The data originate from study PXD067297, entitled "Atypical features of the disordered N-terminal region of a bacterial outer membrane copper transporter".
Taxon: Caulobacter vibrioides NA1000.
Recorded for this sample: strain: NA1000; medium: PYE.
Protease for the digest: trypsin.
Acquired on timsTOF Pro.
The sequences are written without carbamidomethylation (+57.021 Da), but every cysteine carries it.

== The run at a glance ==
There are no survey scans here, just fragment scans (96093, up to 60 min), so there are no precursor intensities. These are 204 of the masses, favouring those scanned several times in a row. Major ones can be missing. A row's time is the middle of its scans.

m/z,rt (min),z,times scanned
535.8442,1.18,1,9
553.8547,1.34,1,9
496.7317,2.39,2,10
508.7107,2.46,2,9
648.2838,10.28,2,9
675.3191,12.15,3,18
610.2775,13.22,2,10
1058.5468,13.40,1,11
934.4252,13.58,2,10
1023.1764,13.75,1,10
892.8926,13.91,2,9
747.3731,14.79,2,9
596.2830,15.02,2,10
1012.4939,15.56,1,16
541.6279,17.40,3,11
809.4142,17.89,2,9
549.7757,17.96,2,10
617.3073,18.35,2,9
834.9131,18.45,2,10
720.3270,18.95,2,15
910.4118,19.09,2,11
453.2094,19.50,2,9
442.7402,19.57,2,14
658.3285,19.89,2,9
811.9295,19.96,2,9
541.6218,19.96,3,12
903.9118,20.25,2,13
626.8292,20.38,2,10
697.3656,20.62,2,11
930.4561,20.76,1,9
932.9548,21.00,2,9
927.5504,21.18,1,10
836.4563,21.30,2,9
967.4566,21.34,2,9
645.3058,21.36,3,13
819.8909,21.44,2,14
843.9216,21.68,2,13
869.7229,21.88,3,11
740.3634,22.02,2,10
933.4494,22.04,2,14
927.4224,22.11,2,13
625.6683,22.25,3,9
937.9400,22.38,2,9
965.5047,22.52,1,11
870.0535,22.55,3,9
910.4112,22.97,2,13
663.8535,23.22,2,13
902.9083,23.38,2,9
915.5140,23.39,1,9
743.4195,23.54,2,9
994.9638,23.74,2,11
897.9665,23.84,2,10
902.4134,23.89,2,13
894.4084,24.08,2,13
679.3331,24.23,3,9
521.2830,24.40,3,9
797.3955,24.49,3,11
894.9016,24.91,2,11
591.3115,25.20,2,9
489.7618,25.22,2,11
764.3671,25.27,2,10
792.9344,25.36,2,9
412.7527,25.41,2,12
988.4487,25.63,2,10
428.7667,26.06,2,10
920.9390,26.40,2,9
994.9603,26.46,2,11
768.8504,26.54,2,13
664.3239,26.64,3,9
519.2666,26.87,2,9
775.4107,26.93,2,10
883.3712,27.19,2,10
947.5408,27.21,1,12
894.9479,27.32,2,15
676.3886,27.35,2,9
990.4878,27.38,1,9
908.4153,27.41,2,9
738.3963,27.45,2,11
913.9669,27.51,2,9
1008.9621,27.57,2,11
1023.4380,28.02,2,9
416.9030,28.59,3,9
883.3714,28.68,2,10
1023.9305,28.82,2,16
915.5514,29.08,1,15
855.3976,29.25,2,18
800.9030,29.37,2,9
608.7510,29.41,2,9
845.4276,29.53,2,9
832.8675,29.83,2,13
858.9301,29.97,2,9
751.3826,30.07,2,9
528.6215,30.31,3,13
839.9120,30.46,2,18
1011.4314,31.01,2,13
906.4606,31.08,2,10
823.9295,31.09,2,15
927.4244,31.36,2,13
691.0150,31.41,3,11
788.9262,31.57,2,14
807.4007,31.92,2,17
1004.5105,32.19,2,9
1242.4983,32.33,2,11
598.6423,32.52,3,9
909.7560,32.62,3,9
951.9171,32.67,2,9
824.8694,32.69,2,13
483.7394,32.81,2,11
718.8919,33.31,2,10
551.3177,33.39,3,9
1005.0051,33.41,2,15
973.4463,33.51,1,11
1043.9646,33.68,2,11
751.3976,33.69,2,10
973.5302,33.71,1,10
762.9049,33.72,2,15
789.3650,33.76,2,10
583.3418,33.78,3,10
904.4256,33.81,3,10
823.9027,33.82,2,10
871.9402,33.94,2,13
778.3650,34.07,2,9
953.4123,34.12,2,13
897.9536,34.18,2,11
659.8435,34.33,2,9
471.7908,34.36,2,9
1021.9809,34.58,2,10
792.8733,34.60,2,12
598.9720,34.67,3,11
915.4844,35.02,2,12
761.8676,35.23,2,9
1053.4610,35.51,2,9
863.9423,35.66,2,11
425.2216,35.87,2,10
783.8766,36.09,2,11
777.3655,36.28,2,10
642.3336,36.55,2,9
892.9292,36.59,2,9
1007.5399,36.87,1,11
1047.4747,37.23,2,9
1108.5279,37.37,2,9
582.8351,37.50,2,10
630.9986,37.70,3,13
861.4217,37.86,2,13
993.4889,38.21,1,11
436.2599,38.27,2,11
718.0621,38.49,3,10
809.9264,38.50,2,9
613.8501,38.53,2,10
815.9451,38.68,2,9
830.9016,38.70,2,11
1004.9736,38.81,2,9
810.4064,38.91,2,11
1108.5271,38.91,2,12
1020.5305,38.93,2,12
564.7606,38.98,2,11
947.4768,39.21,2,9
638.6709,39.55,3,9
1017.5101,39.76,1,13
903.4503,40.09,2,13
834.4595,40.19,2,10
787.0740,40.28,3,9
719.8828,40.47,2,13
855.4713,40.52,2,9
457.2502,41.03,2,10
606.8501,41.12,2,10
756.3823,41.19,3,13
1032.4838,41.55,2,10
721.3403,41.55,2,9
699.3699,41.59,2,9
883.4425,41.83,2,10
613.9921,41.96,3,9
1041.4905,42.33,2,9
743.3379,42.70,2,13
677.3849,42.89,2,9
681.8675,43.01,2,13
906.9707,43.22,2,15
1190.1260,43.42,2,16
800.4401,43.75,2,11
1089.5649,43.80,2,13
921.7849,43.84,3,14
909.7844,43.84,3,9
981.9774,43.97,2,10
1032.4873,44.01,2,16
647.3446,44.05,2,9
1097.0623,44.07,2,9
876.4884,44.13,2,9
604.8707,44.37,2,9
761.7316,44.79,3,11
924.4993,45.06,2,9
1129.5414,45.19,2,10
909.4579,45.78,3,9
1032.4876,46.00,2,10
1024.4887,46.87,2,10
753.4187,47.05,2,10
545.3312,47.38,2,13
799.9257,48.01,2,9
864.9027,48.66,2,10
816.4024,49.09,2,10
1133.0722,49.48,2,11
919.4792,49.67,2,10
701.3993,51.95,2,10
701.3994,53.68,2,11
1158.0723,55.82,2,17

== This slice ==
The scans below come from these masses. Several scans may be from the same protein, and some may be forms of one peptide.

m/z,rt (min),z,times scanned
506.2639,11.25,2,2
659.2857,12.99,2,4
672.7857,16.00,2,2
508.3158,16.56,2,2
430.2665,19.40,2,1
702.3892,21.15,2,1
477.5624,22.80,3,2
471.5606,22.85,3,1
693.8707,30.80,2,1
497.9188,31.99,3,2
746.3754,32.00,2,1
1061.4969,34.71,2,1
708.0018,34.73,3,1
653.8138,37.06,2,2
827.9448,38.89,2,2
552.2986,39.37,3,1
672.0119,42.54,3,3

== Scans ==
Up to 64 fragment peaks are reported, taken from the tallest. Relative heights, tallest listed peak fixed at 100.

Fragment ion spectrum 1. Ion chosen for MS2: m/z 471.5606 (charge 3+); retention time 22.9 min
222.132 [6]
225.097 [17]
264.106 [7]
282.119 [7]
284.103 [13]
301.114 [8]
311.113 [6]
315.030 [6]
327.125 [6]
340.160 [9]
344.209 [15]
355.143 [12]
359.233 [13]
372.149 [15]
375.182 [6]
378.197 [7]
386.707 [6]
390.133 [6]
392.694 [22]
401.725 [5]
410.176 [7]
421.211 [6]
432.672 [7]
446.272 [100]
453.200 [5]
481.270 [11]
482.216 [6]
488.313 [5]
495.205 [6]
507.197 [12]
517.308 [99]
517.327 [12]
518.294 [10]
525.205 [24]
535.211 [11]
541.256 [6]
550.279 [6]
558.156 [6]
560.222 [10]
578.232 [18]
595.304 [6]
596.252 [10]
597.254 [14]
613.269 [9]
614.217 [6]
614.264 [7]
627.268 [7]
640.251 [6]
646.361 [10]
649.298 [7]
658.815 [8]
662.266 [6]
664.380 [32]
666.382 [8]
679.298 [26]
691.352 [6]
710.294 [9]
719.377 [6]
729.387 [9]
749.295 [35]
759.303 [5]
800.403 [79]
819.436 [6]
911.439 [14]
Call: unassigned

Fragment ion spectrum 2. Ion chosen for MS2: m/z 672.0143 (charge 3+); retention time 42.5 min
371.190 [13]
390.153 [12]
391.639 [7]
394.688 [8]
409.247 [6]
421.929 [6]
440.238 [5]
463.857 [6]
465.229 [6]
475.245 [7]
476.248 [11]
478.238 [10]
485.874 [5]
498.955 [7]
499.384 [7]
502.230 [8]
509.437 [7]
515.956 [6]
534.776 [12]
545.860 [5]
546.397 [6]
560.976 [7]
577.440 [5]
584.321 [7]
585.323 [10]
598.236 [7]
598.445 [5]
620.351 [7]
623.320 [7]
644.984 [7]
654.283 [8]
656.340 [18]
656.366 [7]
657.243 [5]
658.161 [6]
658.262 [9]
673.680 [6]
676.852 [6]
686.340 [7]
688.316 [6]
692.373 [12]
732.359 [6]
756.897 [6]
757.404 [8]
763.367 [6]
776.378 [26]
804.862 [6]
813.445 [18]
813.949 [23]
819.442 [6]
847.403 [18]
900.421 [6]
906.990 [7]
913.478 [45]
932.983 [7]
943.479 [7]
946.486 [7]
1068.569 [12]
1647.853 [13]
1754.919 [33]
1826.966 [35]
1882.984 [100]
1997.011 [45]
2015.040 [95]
Call: MGAELERPAIVANWPTMK
ID confidence: confident, 99%
Protein: Phosphate acyltransferase (plsX, Q9A8I5)
What each peak is:
- int(GAEL), 371.190
- y(8)-NH3^2, 465.229
- y(4), 476.248
- b(9)^2, 478.238
- b(5), 502.230
- b(10)^2, 534.776
- b(11)^2, 584.321
- b(13)^2, 676.852
- y(12)^2, 692.373
- y(13)^2, 756.897
- y(13)^2 isotope, 757.404
- y(6), 776.378
- y(14)^2, 813.445
- y(14)^2 isotope, 813.949
- y(7), 847.403
- y(16)^2, 913.478
- y(17)-H2O^2, 932.983
- y(8), 946.486
- b(10), 1068.569
- y(15), 1754.919
- y(17), 1882.984

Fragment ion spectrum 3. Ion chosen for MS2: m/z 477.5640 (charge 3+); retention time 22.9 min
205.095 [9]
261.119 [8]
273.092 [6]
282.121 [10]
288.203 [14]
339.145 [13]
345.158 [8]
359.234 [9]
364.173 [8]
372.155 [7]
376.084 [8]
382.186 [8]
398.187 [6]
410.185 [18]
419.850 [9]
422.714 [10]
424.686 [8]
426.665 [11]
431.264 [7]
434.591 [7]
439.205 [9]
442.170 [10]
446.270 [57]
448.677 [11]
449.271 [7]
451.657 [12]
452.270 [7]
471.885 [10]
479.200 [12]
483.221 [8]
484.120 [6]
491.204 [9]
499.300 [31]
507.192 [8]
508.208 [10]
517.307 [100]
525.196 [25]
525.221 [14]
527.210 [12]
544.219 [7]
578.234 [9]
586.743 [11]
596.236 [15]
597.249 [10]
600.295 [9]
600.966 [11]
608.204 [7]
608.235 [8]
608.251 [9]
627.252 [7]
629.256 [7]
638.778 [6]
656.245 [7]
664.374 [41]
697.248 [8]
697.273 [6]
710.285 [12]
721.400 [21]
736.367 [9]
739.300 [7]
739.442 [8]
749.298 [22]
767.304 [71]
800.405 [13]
Call: SHGGADANGFASAIR
ID confidence: confident, 99%
Protein: Phosphate acyltransferase (plsX, Q9A8I5)
What each peak is:
- int(GF), 205.095
- b(3), 282.121
- y(2), 288.203
- b(4), 339.145
- y(3), 359.234
- b(5), 410.185
- y(4), 446.270
- b(10)-H2O^2, 448.677
- p-NH3^3, 471.885
- y(5)-H2O, 499.300
- b(6)-H2O, 507.192
- y(5), 517.307
- b(6), 525.196
- b(7)-H2O, 578.234
- b(7), 596.236
- y(6), 664.374
- b(8), 710.285
- y(7), 721.400
- b(9)-H2O, 749.298
- b(9), 767.304

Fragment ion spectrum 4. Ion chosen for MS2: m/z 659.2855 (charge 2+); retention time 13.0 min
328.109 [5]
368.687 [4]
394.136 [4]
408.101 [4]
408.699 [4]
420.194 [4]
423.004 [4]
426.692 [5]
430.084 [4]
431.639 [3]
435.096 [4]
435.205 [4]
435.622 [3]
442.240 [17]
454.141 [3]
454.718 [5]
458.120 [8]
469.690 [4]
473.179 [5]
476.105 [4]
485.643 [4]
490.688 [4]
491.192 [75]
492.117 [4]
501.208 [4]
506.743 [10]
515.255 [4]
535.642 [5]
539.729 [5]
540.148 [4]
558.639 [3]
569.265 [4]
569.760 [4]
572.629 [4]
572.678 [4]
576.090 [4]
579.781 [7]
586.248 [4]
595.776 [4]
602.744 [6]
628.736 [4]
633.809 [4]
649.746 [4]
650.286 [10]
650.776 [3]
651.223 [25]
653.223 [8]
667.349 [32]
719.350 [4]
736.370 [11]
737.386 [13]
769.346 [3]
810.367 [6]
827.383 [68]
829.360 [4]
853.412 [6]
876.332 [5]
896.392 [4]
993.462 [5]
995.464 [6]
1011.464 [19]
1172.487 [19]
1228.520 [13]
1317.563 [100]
Call: IGRDPQCPSCGA
ID confidence: confident, 99%
Protein: Molybdopterin-synthase adenylyltransferase (moeB, A0A0H3CDC0)
What each peak is:
- y(4), 394.136
- b(4), 442.240
- y(5)-H2O, 473.179
- y(5), 491.192
- b(10)^2, 586.248
- y(11)^2, 602.744
- p-H2O^2, 650.286
- p-NH3^2, 650.776
- y(6), 651.223
- b(6), 667.349
- b(7), 827.383
- y(8), 876.332
- b(9)-H2O, 993.462
- b(9), 1011.464
- b(11), 1228.520
- p, 1317.563

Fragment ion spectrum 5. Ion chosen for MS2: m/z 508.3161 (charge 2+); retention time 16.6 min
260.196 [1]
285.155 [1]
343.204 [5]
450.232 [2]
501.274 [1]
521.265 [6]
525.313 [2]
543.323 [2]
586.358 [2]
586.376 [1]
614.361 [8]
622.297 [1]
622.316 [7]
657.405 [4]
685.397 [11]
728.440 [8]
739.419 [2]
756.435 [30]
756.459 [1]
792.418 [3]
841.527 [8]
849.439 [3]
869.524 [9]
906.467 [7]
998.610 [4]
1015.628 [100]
Call: RLTATAAAIK
ID confidence: confident, 99%
Protein: Phosphate acyltransferase (plsX, Q9A8I5)
What each peak is:
- y(2), 260.196
- b(7)^2, 343.204
- b(5)-H2O, 525.313
- b(5), 543.323
- b(6), 614.361
- a(7), 657.405
- b(7), 685.397
- y(8)-H2O, 728.440
- b(8)-NH3, 739.419
- b(8), 756.435
- a(9), 841.527
- b(9), 869.524
- p, 1015.628

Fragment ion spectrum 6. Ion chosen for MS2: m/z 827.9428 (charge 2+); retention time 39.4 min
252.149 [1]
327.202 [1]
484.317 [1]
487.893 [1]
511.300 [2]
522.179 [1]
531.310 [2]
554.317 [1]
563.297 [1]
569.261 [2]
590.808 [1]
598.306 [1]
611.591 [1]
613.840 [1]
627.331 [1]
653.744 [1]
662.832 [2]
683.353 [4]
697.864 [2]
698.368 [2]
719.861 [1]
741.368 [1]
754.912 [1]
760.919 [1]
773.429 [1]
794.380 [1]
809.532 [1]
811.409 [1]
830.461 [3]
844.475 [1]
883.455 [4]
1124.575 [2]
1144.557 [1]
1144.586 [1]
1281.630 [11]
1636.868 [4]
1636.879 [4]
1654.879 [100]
Call: FLLHGDGAAIEAELAK
ID confidence: confident, 99%
Protein: Phosphate acyltransferase (plsX, Q9A8I5)
What each peak is:
- b(4), 511.300
- y(5), 531.310
- b(12)^2, 598.306
- b(13)^2, 662.832
- b(6), 683.353
- y(14)^2, 697.864
- y(14)^2 isotope, 698.368
- y(7), 773.429
- b(8), 811.409
- y(8), 844.475
- b(11), 1124.575
- y(12), 1144.586
- y(13), 1281.630
- p, 1654.879

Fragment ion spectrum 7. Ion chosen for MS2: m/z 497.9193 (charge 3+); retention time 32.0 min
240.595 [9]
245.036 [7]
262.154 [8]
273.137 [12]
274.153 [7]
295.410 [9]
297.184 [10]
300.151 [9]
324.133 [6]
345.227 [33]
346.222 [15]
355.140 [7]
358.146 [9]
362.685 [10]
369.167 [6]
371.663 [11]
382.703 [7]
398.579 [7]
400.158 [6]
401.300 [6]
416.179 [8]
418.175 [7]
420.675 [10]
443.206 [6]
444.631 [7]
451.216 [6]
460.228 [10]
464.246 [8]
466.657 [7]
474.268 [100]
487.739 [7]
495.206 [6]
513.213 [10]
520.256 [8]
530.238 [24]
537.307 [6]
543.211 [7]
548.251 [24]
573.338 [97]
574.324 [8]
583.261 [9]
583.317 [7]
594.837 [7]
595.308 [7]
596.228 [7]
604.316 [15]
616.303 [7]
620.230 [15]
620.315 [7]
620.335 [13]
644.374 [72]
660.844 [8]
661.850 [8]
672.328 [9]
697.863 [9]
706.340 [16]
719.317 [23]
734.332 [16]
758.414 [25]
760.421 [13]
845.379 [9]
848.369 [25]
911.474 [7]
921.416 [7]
Call: GKGSSMWNAVEAVR
ID confidence: probable, 90%
Protein: Phosphate acyltransferase (plsX, Q9A8I5)
What each peak is:
- y(3), 345.227
- b(8)-NH3^2, 416.179
- y(8)-NH3^2, 464.246
- y(4), 474.268
- a(6), 520.256
- b(6)-H2O, 530.238
- b(6), 548.251
- y(5), 573.338
- y(11)-H2O^2, 616.303
- y(6), 644.374
- a(7), 706.340
- b(7), 734.332
- y(7), 758.414
- b(8), 848.369

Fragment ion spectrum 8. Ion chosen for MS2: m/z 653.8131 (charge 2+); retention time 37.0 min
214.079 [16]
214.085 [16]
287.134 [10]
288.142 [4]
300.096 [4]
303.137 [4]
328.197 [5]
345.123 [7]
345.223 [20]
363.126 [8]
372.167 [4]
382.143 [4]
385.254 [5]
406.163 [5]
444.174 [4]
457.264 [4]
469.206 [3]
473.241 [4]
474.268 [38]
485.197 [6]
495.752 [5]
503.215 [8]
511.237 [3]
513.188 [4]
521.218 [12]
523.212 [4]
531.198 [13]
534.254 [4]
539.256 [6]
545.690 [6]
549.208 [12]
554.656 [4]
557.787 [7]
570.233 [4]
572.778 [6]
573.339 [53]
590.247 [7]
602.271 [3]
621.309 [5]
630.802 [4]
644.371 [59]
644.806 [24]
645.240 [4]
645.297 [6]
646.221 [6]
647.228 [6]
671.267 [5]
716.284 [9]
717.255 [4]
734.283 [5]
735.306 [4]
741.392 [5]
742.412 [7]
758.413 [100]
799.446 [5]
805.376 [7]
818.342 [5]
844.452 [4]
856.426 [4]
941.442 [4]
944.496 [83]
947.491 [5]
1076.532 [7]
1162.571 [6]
Against scan 7, the neutral mass is about 185.12 Da lighter. Recurring here: scan 7's y(3), y(4), y(5), y(6) and y(7). Moved by the same mass: that scan's b(6) to 363.126 (b(4) here), b(7) to 549.208 (b(5) here).
Call: GSSMWNAVEAVR
ID confidence: confident, 99%
Protein: Phosphate acyltransferase (plsX, Q9A8I5)
What each peak is:
- b(3)-H2O, 214.085
- y(3)-NH3, 328.197
- b(4)-H2O, 345.123
- y(3), 345.223
- b(4), 363.126
- int(WNA), 372.167
- y(4), 474.268
- a(5), 521.218
- b(5)-H2O, 531.198
- b(5), 549.208
- y(10)-H2O^2, 572.778
- y(5), 573.339
- y(6), 644.371
- p-H2O^2, 644.806
- b(6)-H2O, 645.240
- p-NH3^2, 645.297
- b(6)-NH3, 646.221
- b(7)-H2O, 716.284
- b(7)-NH3, 717.255
- b(7), 734.283
- y(7)-NH3, 741.392
- y(7), 758.413
- y(8), 944.496
- y(10), 1162.571

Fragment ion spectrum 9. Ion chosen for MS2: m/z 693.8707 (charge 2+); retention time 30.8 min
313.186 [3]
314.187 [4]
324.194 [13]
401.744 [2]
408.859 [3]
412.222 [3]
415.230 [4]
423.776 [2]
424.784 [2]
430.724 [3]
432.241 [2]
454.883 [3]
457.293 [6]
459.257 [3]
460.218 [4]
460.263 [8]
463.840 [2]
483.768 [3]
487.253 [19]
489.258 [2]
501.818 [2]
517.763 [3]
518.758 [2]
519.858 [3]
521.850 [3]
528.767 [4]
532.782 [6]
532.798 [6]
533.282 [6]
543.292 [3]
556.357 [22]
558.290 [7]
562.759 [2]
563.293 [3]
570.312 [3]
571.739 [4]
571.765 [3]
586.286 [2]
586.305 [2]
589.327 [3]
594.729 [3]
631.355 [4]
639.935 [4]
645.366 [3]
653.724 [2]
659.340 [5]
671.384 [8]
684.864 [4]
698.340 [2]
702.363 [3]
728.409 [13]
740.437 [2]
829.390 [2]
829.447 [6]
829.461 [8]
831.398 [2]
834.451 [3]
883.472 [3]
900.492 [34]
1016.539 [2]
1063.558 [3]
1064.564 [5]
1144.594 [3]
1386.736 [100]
Call: (pyro)-QVLYATGDVGRPK
ID confidence: confident, 99%
Protein: Molybdopterin-synthase adenylyltransferase (moeB, A0A0H3CDC0)
What each peak is:
- b(3), 324.194
- y(8)^2, 415.230
- y(4), 457.293
- a(4), 459.257
- b(4), 487.253
- y(5), 556.357
- b(5), 558.290
- b(11)-H2O^2, 563.293
- b(6), 659.340
- y(6), 671.384
- p-H2O^2, 684.864
- b(7)-H2O, 698.340
- y(7), 728.409
- y(8), 829.447
- b(8), 831.398
- y(9)-NH3, 883.472
- y(9), 900.492
- y(10), 1063.558
- p, 1386.736

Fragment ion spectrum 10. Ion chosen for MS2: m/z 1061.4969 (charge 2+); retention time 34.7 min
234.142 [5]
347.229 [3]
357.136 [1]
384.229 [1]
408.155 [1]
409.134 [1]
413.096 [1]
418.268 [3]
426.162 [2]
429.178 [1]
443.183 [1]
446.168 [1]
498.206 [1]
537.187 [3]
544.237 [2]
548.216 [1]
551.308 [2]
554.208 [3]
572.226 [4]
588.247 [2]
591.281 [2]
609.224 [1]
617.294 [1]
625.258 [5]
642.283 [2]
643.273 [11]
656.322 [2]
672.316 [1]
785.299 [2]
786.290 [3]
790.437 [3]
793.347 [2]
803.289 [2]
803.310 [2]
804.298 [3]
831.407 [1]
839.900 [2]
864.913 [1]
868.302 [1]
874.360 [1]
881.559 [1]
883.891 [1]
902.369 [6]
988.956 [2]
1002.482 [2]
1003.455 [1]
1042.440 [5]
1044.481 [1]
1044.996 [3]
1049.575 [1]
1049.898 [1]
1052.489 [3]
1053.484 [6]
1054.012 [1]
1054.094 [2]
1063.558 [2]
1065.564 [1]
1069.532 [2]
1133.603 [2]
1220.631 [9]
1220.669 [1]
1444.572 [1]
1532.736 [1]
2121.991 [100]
Call: ENEAQACVSAGNTGALMAISK
ID confidence: confident, 99%
Protein: Phosphate acyltransferase (plsX, Q9A8I5)
What each peak is:
- y(2), 234.142
- y(3), 347.229
- y(4), 418.268
- b(4)-H2O, 426.162
- a(5), 544.237
- b(5), 572.226
- b(6)-H2O, 625.258
- b(6), 643.273
- b(7)-H2O, 785.299
- y(8), 790.437
- b(7), 803.289
- y(17)-NH3^2, 831.407
- y(17)^2, 839.900
- b(8), 902.369
- b(10)-H2O, 1042.440
- p-H2O^2, 1052.489
- y(12), 1133.603
- y(13), 1220.631
- y(16)-H2O, 1532.736
- p, 2121.991

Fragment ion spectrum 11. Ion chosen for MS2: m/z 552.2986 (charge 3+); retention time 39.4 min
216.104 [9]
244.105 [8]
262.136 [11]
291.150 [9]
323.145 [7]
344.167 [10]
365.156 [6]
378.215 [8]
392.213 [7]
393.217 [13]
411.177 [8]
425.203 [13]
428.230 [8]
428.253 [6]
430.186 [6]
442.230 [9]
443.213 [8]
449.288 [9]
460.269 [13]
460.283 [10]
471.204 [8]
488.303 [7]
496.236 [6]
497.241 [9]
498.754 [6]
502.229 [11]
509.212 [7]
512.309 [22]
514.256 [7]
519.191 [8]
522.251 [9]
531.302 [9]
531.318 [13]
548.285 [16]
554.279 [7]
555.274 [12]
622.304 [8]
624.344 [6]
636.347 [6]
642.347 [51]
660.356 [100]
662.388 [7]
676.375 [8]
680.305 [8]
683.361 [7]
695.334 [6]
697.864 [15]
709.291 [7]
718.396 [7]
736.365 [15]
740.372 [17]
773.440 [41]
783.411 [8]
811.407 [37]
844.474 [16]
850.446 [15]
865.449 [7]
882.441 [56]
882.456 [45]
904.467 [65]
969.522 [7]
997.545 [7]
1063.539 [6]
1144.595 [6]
The same neutral mass as scan 6, in a different charge state and at about the same time. Recurring here: scan 6's b(6), b(8), y(5), y(7), y(8), y(12) and y(14)^2.
Call: FLLHGDGAAIEAELAK
ID confidence: confident, 99%
Protein: Phosphate acyltransferase (plsX, Q9A8I5)
What each peak is:
- y(7)-H2O^2, 378.215
- int(IEAE), 443.213
- y(4), 460.283
- y(5), 531.318
- y(6)-H2O, 642.347
- y(6), 660.356
- b(6), 683.361
- y(14)^2, 697.864
- b(7), 740.372
- y(7), 773.440
- a(8), 783.411
- b(8), 811.407
- y(8), 844.474
- b(9), 882.441
- y(12), 1144.595

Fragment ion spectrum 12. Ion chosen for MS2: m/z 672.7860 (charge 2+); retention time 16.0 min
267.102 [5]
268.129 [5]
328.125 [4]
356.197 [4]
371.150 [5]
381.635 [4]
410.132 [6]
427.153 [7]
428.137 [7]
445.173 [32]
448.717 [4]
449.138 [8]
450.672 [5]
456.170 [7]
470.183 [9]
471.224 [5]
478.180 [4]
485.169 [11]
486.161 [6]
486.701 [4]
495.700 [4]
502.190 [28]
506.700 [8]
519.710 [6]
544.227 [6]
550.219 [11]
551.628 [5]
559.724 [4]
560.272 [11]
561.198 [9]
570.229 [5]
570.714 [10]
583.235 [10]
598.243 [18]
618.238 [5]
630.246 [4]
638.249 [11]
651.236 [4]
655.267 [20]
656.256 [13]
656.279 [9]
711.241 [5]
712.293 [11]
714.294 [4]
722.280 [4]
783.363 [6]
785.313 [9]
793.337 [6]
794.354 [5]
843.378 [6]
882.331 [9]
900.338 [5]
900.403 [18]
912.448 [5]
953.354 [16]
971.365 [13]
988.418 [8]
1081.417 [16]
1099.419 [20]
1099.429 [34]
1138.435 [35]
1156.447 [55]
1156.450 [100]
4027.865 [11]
Call: SGDGQGPGEDAQGVA
ID confidence: confident, 99%
Protein: Phosphate acyltransferase (plsX, Q9A8I5)
What each peak is:
- b(5)-H2O, 427.153
- b(5)-NH3, 428.137
- b(5), 445.173
- b(6)-NH3, 485.169
- b(6), 502.190
- y(6), 560.272
- int(PGEDAQ), 598.243
- b(8)-H2O, 638.249
- b(8), 656.256
- b(9), 785.313
- y(9), 843.378
- b(10)-H2O, 882.331
- b(10), 900.338
- y(10), 900.403
- b(11)-H2O, 953.354
- b(11), 971.365
- b(12)-H2O, 1081.417
- b(12), 1099.429
- b(13)-H2O, 1138.435
- b(13), 1156.450

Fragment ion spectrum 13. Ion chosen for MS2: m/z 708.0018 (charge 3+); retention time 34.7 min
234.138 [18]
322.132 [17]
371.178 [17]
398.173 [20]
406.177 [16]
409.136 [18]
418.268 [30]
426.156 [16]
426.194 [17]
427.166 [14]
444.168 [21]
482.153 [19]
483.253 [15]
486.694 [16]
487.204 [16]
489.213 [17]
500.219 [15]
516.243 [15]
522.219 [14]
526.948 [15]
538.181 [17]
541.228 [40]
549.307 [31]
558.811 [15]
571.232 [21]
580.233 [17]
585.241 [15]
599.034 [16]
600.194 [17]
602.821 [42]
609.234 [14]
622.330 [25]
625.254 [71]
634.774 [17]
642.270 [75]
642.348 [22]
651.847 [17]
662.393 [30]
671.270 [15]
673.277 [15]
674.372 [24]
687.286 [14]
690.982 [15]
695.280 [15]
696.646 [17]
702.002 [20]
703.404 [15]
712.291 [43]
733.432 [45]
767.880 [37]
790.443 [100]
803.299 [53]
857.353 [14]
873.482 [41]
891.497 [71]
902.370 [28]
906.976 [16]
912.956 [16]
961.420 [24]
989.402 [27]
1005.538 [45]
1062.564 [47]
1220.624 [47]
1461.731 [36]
Same neutral mass as scan 10, in a different charge state and at about the same time. Recurring here: scan 10's b(7), b(8), y(4), y(8) and y(13).
Call: ENEAQACVSAGNTGALMAISK
ID confidence: confident, 99%
Protein: Phosphate acyltransferase (plsX, Q9A8I5)
What each peak is:
- y(4), 418.268
- b(4)-H2O, 426.156
- b(4), 444.168
- y(5), 549.307
- b(6)-H2O, 625.254
- y(14)-NH3^2, 651.847
- y(6), 662.393
- p-H2O^3, 702.002
- y(7), 733.432
- y(8), 790.443
- b(7), 803.299
- y(9)-H2O, 873.482
- y(9), 891.497
- b(8), 902.370
- b(9), 989.402
- y(10), 1005.538
- y(11), 1062.564
- y(13), 1220.624
- y(15)-H2O, 1461.731

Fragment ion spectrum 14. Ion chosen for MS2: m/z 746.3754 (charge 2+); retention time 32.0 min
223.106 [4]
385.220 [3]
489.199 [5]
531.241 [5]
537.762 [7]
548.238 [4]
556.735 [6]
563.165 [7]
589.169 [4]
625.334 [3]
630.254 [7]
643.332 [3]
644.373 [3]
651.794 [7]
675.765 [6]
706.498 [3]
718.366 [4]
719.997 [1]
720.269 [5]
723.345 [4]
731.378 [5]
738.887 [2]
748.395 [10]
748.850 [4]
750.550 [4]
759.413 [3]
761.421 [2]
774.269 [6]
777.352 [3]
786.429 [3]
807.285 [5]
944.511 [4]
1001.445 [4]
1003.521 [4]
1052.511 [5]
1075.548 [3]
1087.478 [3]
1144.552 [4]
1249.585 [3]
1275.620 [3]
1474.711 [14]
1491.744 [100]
Call: GKGSSMWNAVEAVR
ID confidence: probable, 90%
Protein: Phosphate acyltransferase (plsX, Q9A8I5)
What each peak is:
- y(6), 644.373
- y(8), 944.511
- b(10)-NH3, 1001.445
- y(9), 1075.548
- y(10)-H2O, 1144.552
- y(11), 1249.585
- p, 1491.744

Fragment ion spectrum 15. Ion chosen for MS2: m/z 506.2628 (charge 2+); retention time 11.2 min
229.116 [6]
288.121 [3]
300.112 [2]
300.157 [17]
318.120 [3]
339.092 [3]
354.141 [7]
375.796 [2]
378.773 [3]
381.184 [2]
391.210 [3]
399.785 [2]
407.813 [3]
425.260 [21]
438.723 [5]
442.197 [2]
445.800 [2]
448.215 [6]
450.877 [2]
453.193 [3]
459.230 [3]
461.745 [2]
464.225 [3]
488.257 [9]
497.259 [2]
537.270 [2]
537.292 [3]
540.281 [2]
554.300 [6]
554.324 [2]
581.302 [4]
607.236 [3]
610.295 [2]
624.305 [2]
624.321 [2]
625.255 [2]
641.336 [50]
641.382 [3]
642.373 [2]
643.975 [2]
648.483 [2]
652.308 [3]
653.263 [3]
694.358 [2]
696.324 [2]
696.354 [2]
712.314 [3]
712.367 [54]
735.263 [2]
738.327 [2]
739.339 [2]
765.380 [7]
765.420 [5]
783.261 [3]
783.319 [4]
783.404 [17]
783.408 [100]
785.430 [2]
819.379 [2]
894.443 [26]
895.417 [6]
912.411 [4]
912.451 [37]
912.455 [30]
Call: VEAASEHLR
ID confidence: confident, 99%
Protein: Molybdopterin-synthase adenylyltransferase (moeB, A0A0H3CDC0)
What each peak is:
- b(2), 229.116
- b(3), 300.157
- int(SEH), 354.141
- y(3), 425.260
- y(8)-NH3^2, 448.215
- p-H2O^2, 497.259
- y(4)-NH3, 537.270
- y(4), 554.300
- y(5)-NH3, 624.305
- y(5), 641.336
- y(6)-H2O, 694.358
- y(6), 712.367
- y(7), 783.408
- y(8)-H2O, 894.443
- y(8)-NH3, 895.417
- y(8), 912.455

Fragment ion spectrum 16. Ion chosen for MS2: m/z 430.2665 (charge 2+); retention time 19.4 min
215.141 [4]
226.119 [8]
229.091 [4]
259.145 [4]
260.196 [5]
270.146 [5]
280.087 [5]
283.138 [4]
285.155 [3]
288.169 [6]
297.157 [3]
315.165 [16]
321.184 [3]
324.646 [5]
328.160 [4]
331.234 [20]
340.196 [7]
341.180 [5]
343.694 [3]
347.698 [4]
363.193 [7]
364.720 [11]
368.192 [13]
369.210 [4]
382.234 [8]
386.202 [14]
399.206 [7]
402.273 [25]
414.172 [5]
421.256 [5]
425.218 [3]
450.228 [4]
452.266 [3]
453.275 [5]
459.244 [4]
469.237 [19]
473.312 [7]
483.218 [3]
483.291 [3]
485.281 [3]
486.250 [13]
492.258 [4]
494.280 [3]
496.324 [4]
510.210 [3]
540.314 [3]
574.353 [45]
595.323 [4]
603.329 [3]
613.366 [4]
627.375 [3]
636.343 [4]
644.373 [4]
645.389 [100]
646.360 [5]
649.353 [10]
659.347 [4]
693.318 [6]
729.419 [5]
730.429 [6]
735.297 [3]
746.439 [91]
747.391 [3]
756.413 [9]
Call: LTATAAAIK
ID confidence: confident, 99%
Protein: Phosphate acyltransferase (plsX, Q9A8I5)
What each peak is:
- b(2), 215.141
- y(2), 260.196
- int(ATAA), 315.165
- y(3), 331.234
- y(8)-H2O^2, 364.720
- b(4)-H2O, 369.210
- y(4), 402.273
- p-H2O^2, 421.256
- y(5), 473.312
- y(6), 574.353
- y(7)-H2O, 627.375
- y(7), 645.389
- y(8)-NH3, 729.419
- y(8), 746.439

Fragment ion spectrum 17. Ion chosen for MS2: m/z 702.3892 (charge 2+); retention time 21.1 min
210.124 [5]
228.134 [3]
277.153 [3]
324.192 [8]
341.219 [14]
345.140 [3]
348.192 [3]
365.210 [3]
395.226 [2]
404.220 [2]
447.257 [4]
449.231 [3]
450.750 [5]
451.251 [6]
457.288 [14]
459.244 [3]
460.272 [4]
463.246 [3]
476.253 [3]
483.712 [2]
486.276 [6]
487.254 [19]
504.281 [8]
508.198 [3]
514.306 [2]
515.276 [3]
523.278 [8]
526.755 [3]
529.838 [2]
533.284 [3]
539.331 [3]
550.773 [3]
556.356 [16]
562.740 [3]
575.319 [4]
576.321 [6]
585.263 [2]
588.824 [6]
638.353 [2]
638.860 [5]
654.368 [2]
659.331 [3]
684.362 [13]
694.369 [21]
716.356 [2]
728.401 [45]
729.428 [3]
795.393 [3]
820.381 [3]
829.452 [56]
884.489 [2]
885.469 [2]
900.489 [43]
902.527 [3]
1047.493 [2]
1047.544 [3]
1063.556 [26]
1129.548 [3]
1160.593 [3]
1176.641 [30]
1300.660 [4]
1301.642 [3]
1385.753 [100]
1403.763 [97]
Against scan 9, the neutral mass is about 17.04 Da heavier. Shared peaks include scan 9's y(4), y(5), y(7), y(8), y(9) and y(10). Shifted by that mass: that scan's b(4) to 504.281, b(5) to 575.319.
Call: QVLYATGDVGRPK
ID confidence: confident, 99%
Protein: Molybdopterin-synthase adenylyltransferase (moeB, A0A0H3CDC0)
What each peak is:
- b(2)-H2O, 210.124
- b(2), 228.134
- int(LY), 277.153
- b(3)-NH3, 324.192
- b(3), 341.219
- int(ATGD), 345.140
- int(LYA), 348.192
- int(VLYA), 447.257
- y(9)^2, 450.750
- y(9)^2 isotope, 451.251
- y(4), 457.288
- b(4)-H2O, 486.276
- b(4)-NH3, 487.254
- b(4), 504.281
- y(10)-H2O^2, 523.278
- y(5)-NH3, 539.331
- y(5), 556.356
- b(5), 575.319
- y(11)^2, 588.824
- y(12)^2, 638.353
- y(6)-NH3, 654.368
- b(6)-NH3, 659.331
- b(7)-NH3, 716.356
- y(7), 728.401
- y(8), 829.452
- y(9), 900.489
- y(10), 1063.556
- b(11), 1160.593
- y(11), 1176.641
- p, 1403.763

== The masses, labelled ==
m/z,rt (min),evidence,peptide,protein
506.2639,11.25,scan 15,VEAASEHLR,moeB
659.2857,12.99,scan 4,IGRDPQCPSCGA,moeB
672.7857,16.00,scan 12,SGDGQGPGEDAQGVA,plsX
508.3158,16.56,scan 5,RLTATAAAIK,plsX
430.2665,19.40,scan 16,LTATAAAIK,plsX
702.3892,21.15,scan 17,QVLYATGDVGRPK,moeB
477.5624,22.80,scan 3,SHGGADANGFASAIR,plsX
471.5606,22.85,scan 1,unknown,-
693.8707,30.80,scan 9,(pyro)-QVLYATGDVGRPK,moeB
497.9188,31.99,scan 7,GKGSSMWNAVEAVR,plsX
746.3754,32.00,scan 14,GKGSSMWNAVEAVR,plsX
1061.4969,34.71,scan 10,ENEAQACVSAGNTGALMAISK,plsX
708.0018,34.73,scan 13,ENEAQACVSAGNTGALMAISK,plsX
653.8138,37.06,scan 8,GSSMWNAVEAVR,plsX
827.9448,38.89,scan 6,FLLHGDGAAIEAELAK,plsX
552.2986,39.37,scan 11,FLLHGDGAAIEAELAK,plsX
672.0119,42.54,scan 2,MGAELERPAIVANWPTMK,plsX

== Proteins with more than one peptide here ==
- Scans 2, 3, 5, 6, 7, 8, 10, 11, 12, 13, 14 and 16: 9 peptides of Phosphate acyltransferase (plsX, Q9A8I5). These scans cover residues 37-52, 82-116, 121-138, 301-315 and 335-359 of its 360 residues.
- Scans 4, 9, 15 and 17: 3 peptides of Molybdopterin-synthase adenylyltransferase (moeB, A0A0H3CDC0). These scans cover residues 73-94 and 234-245 of its 245 residues.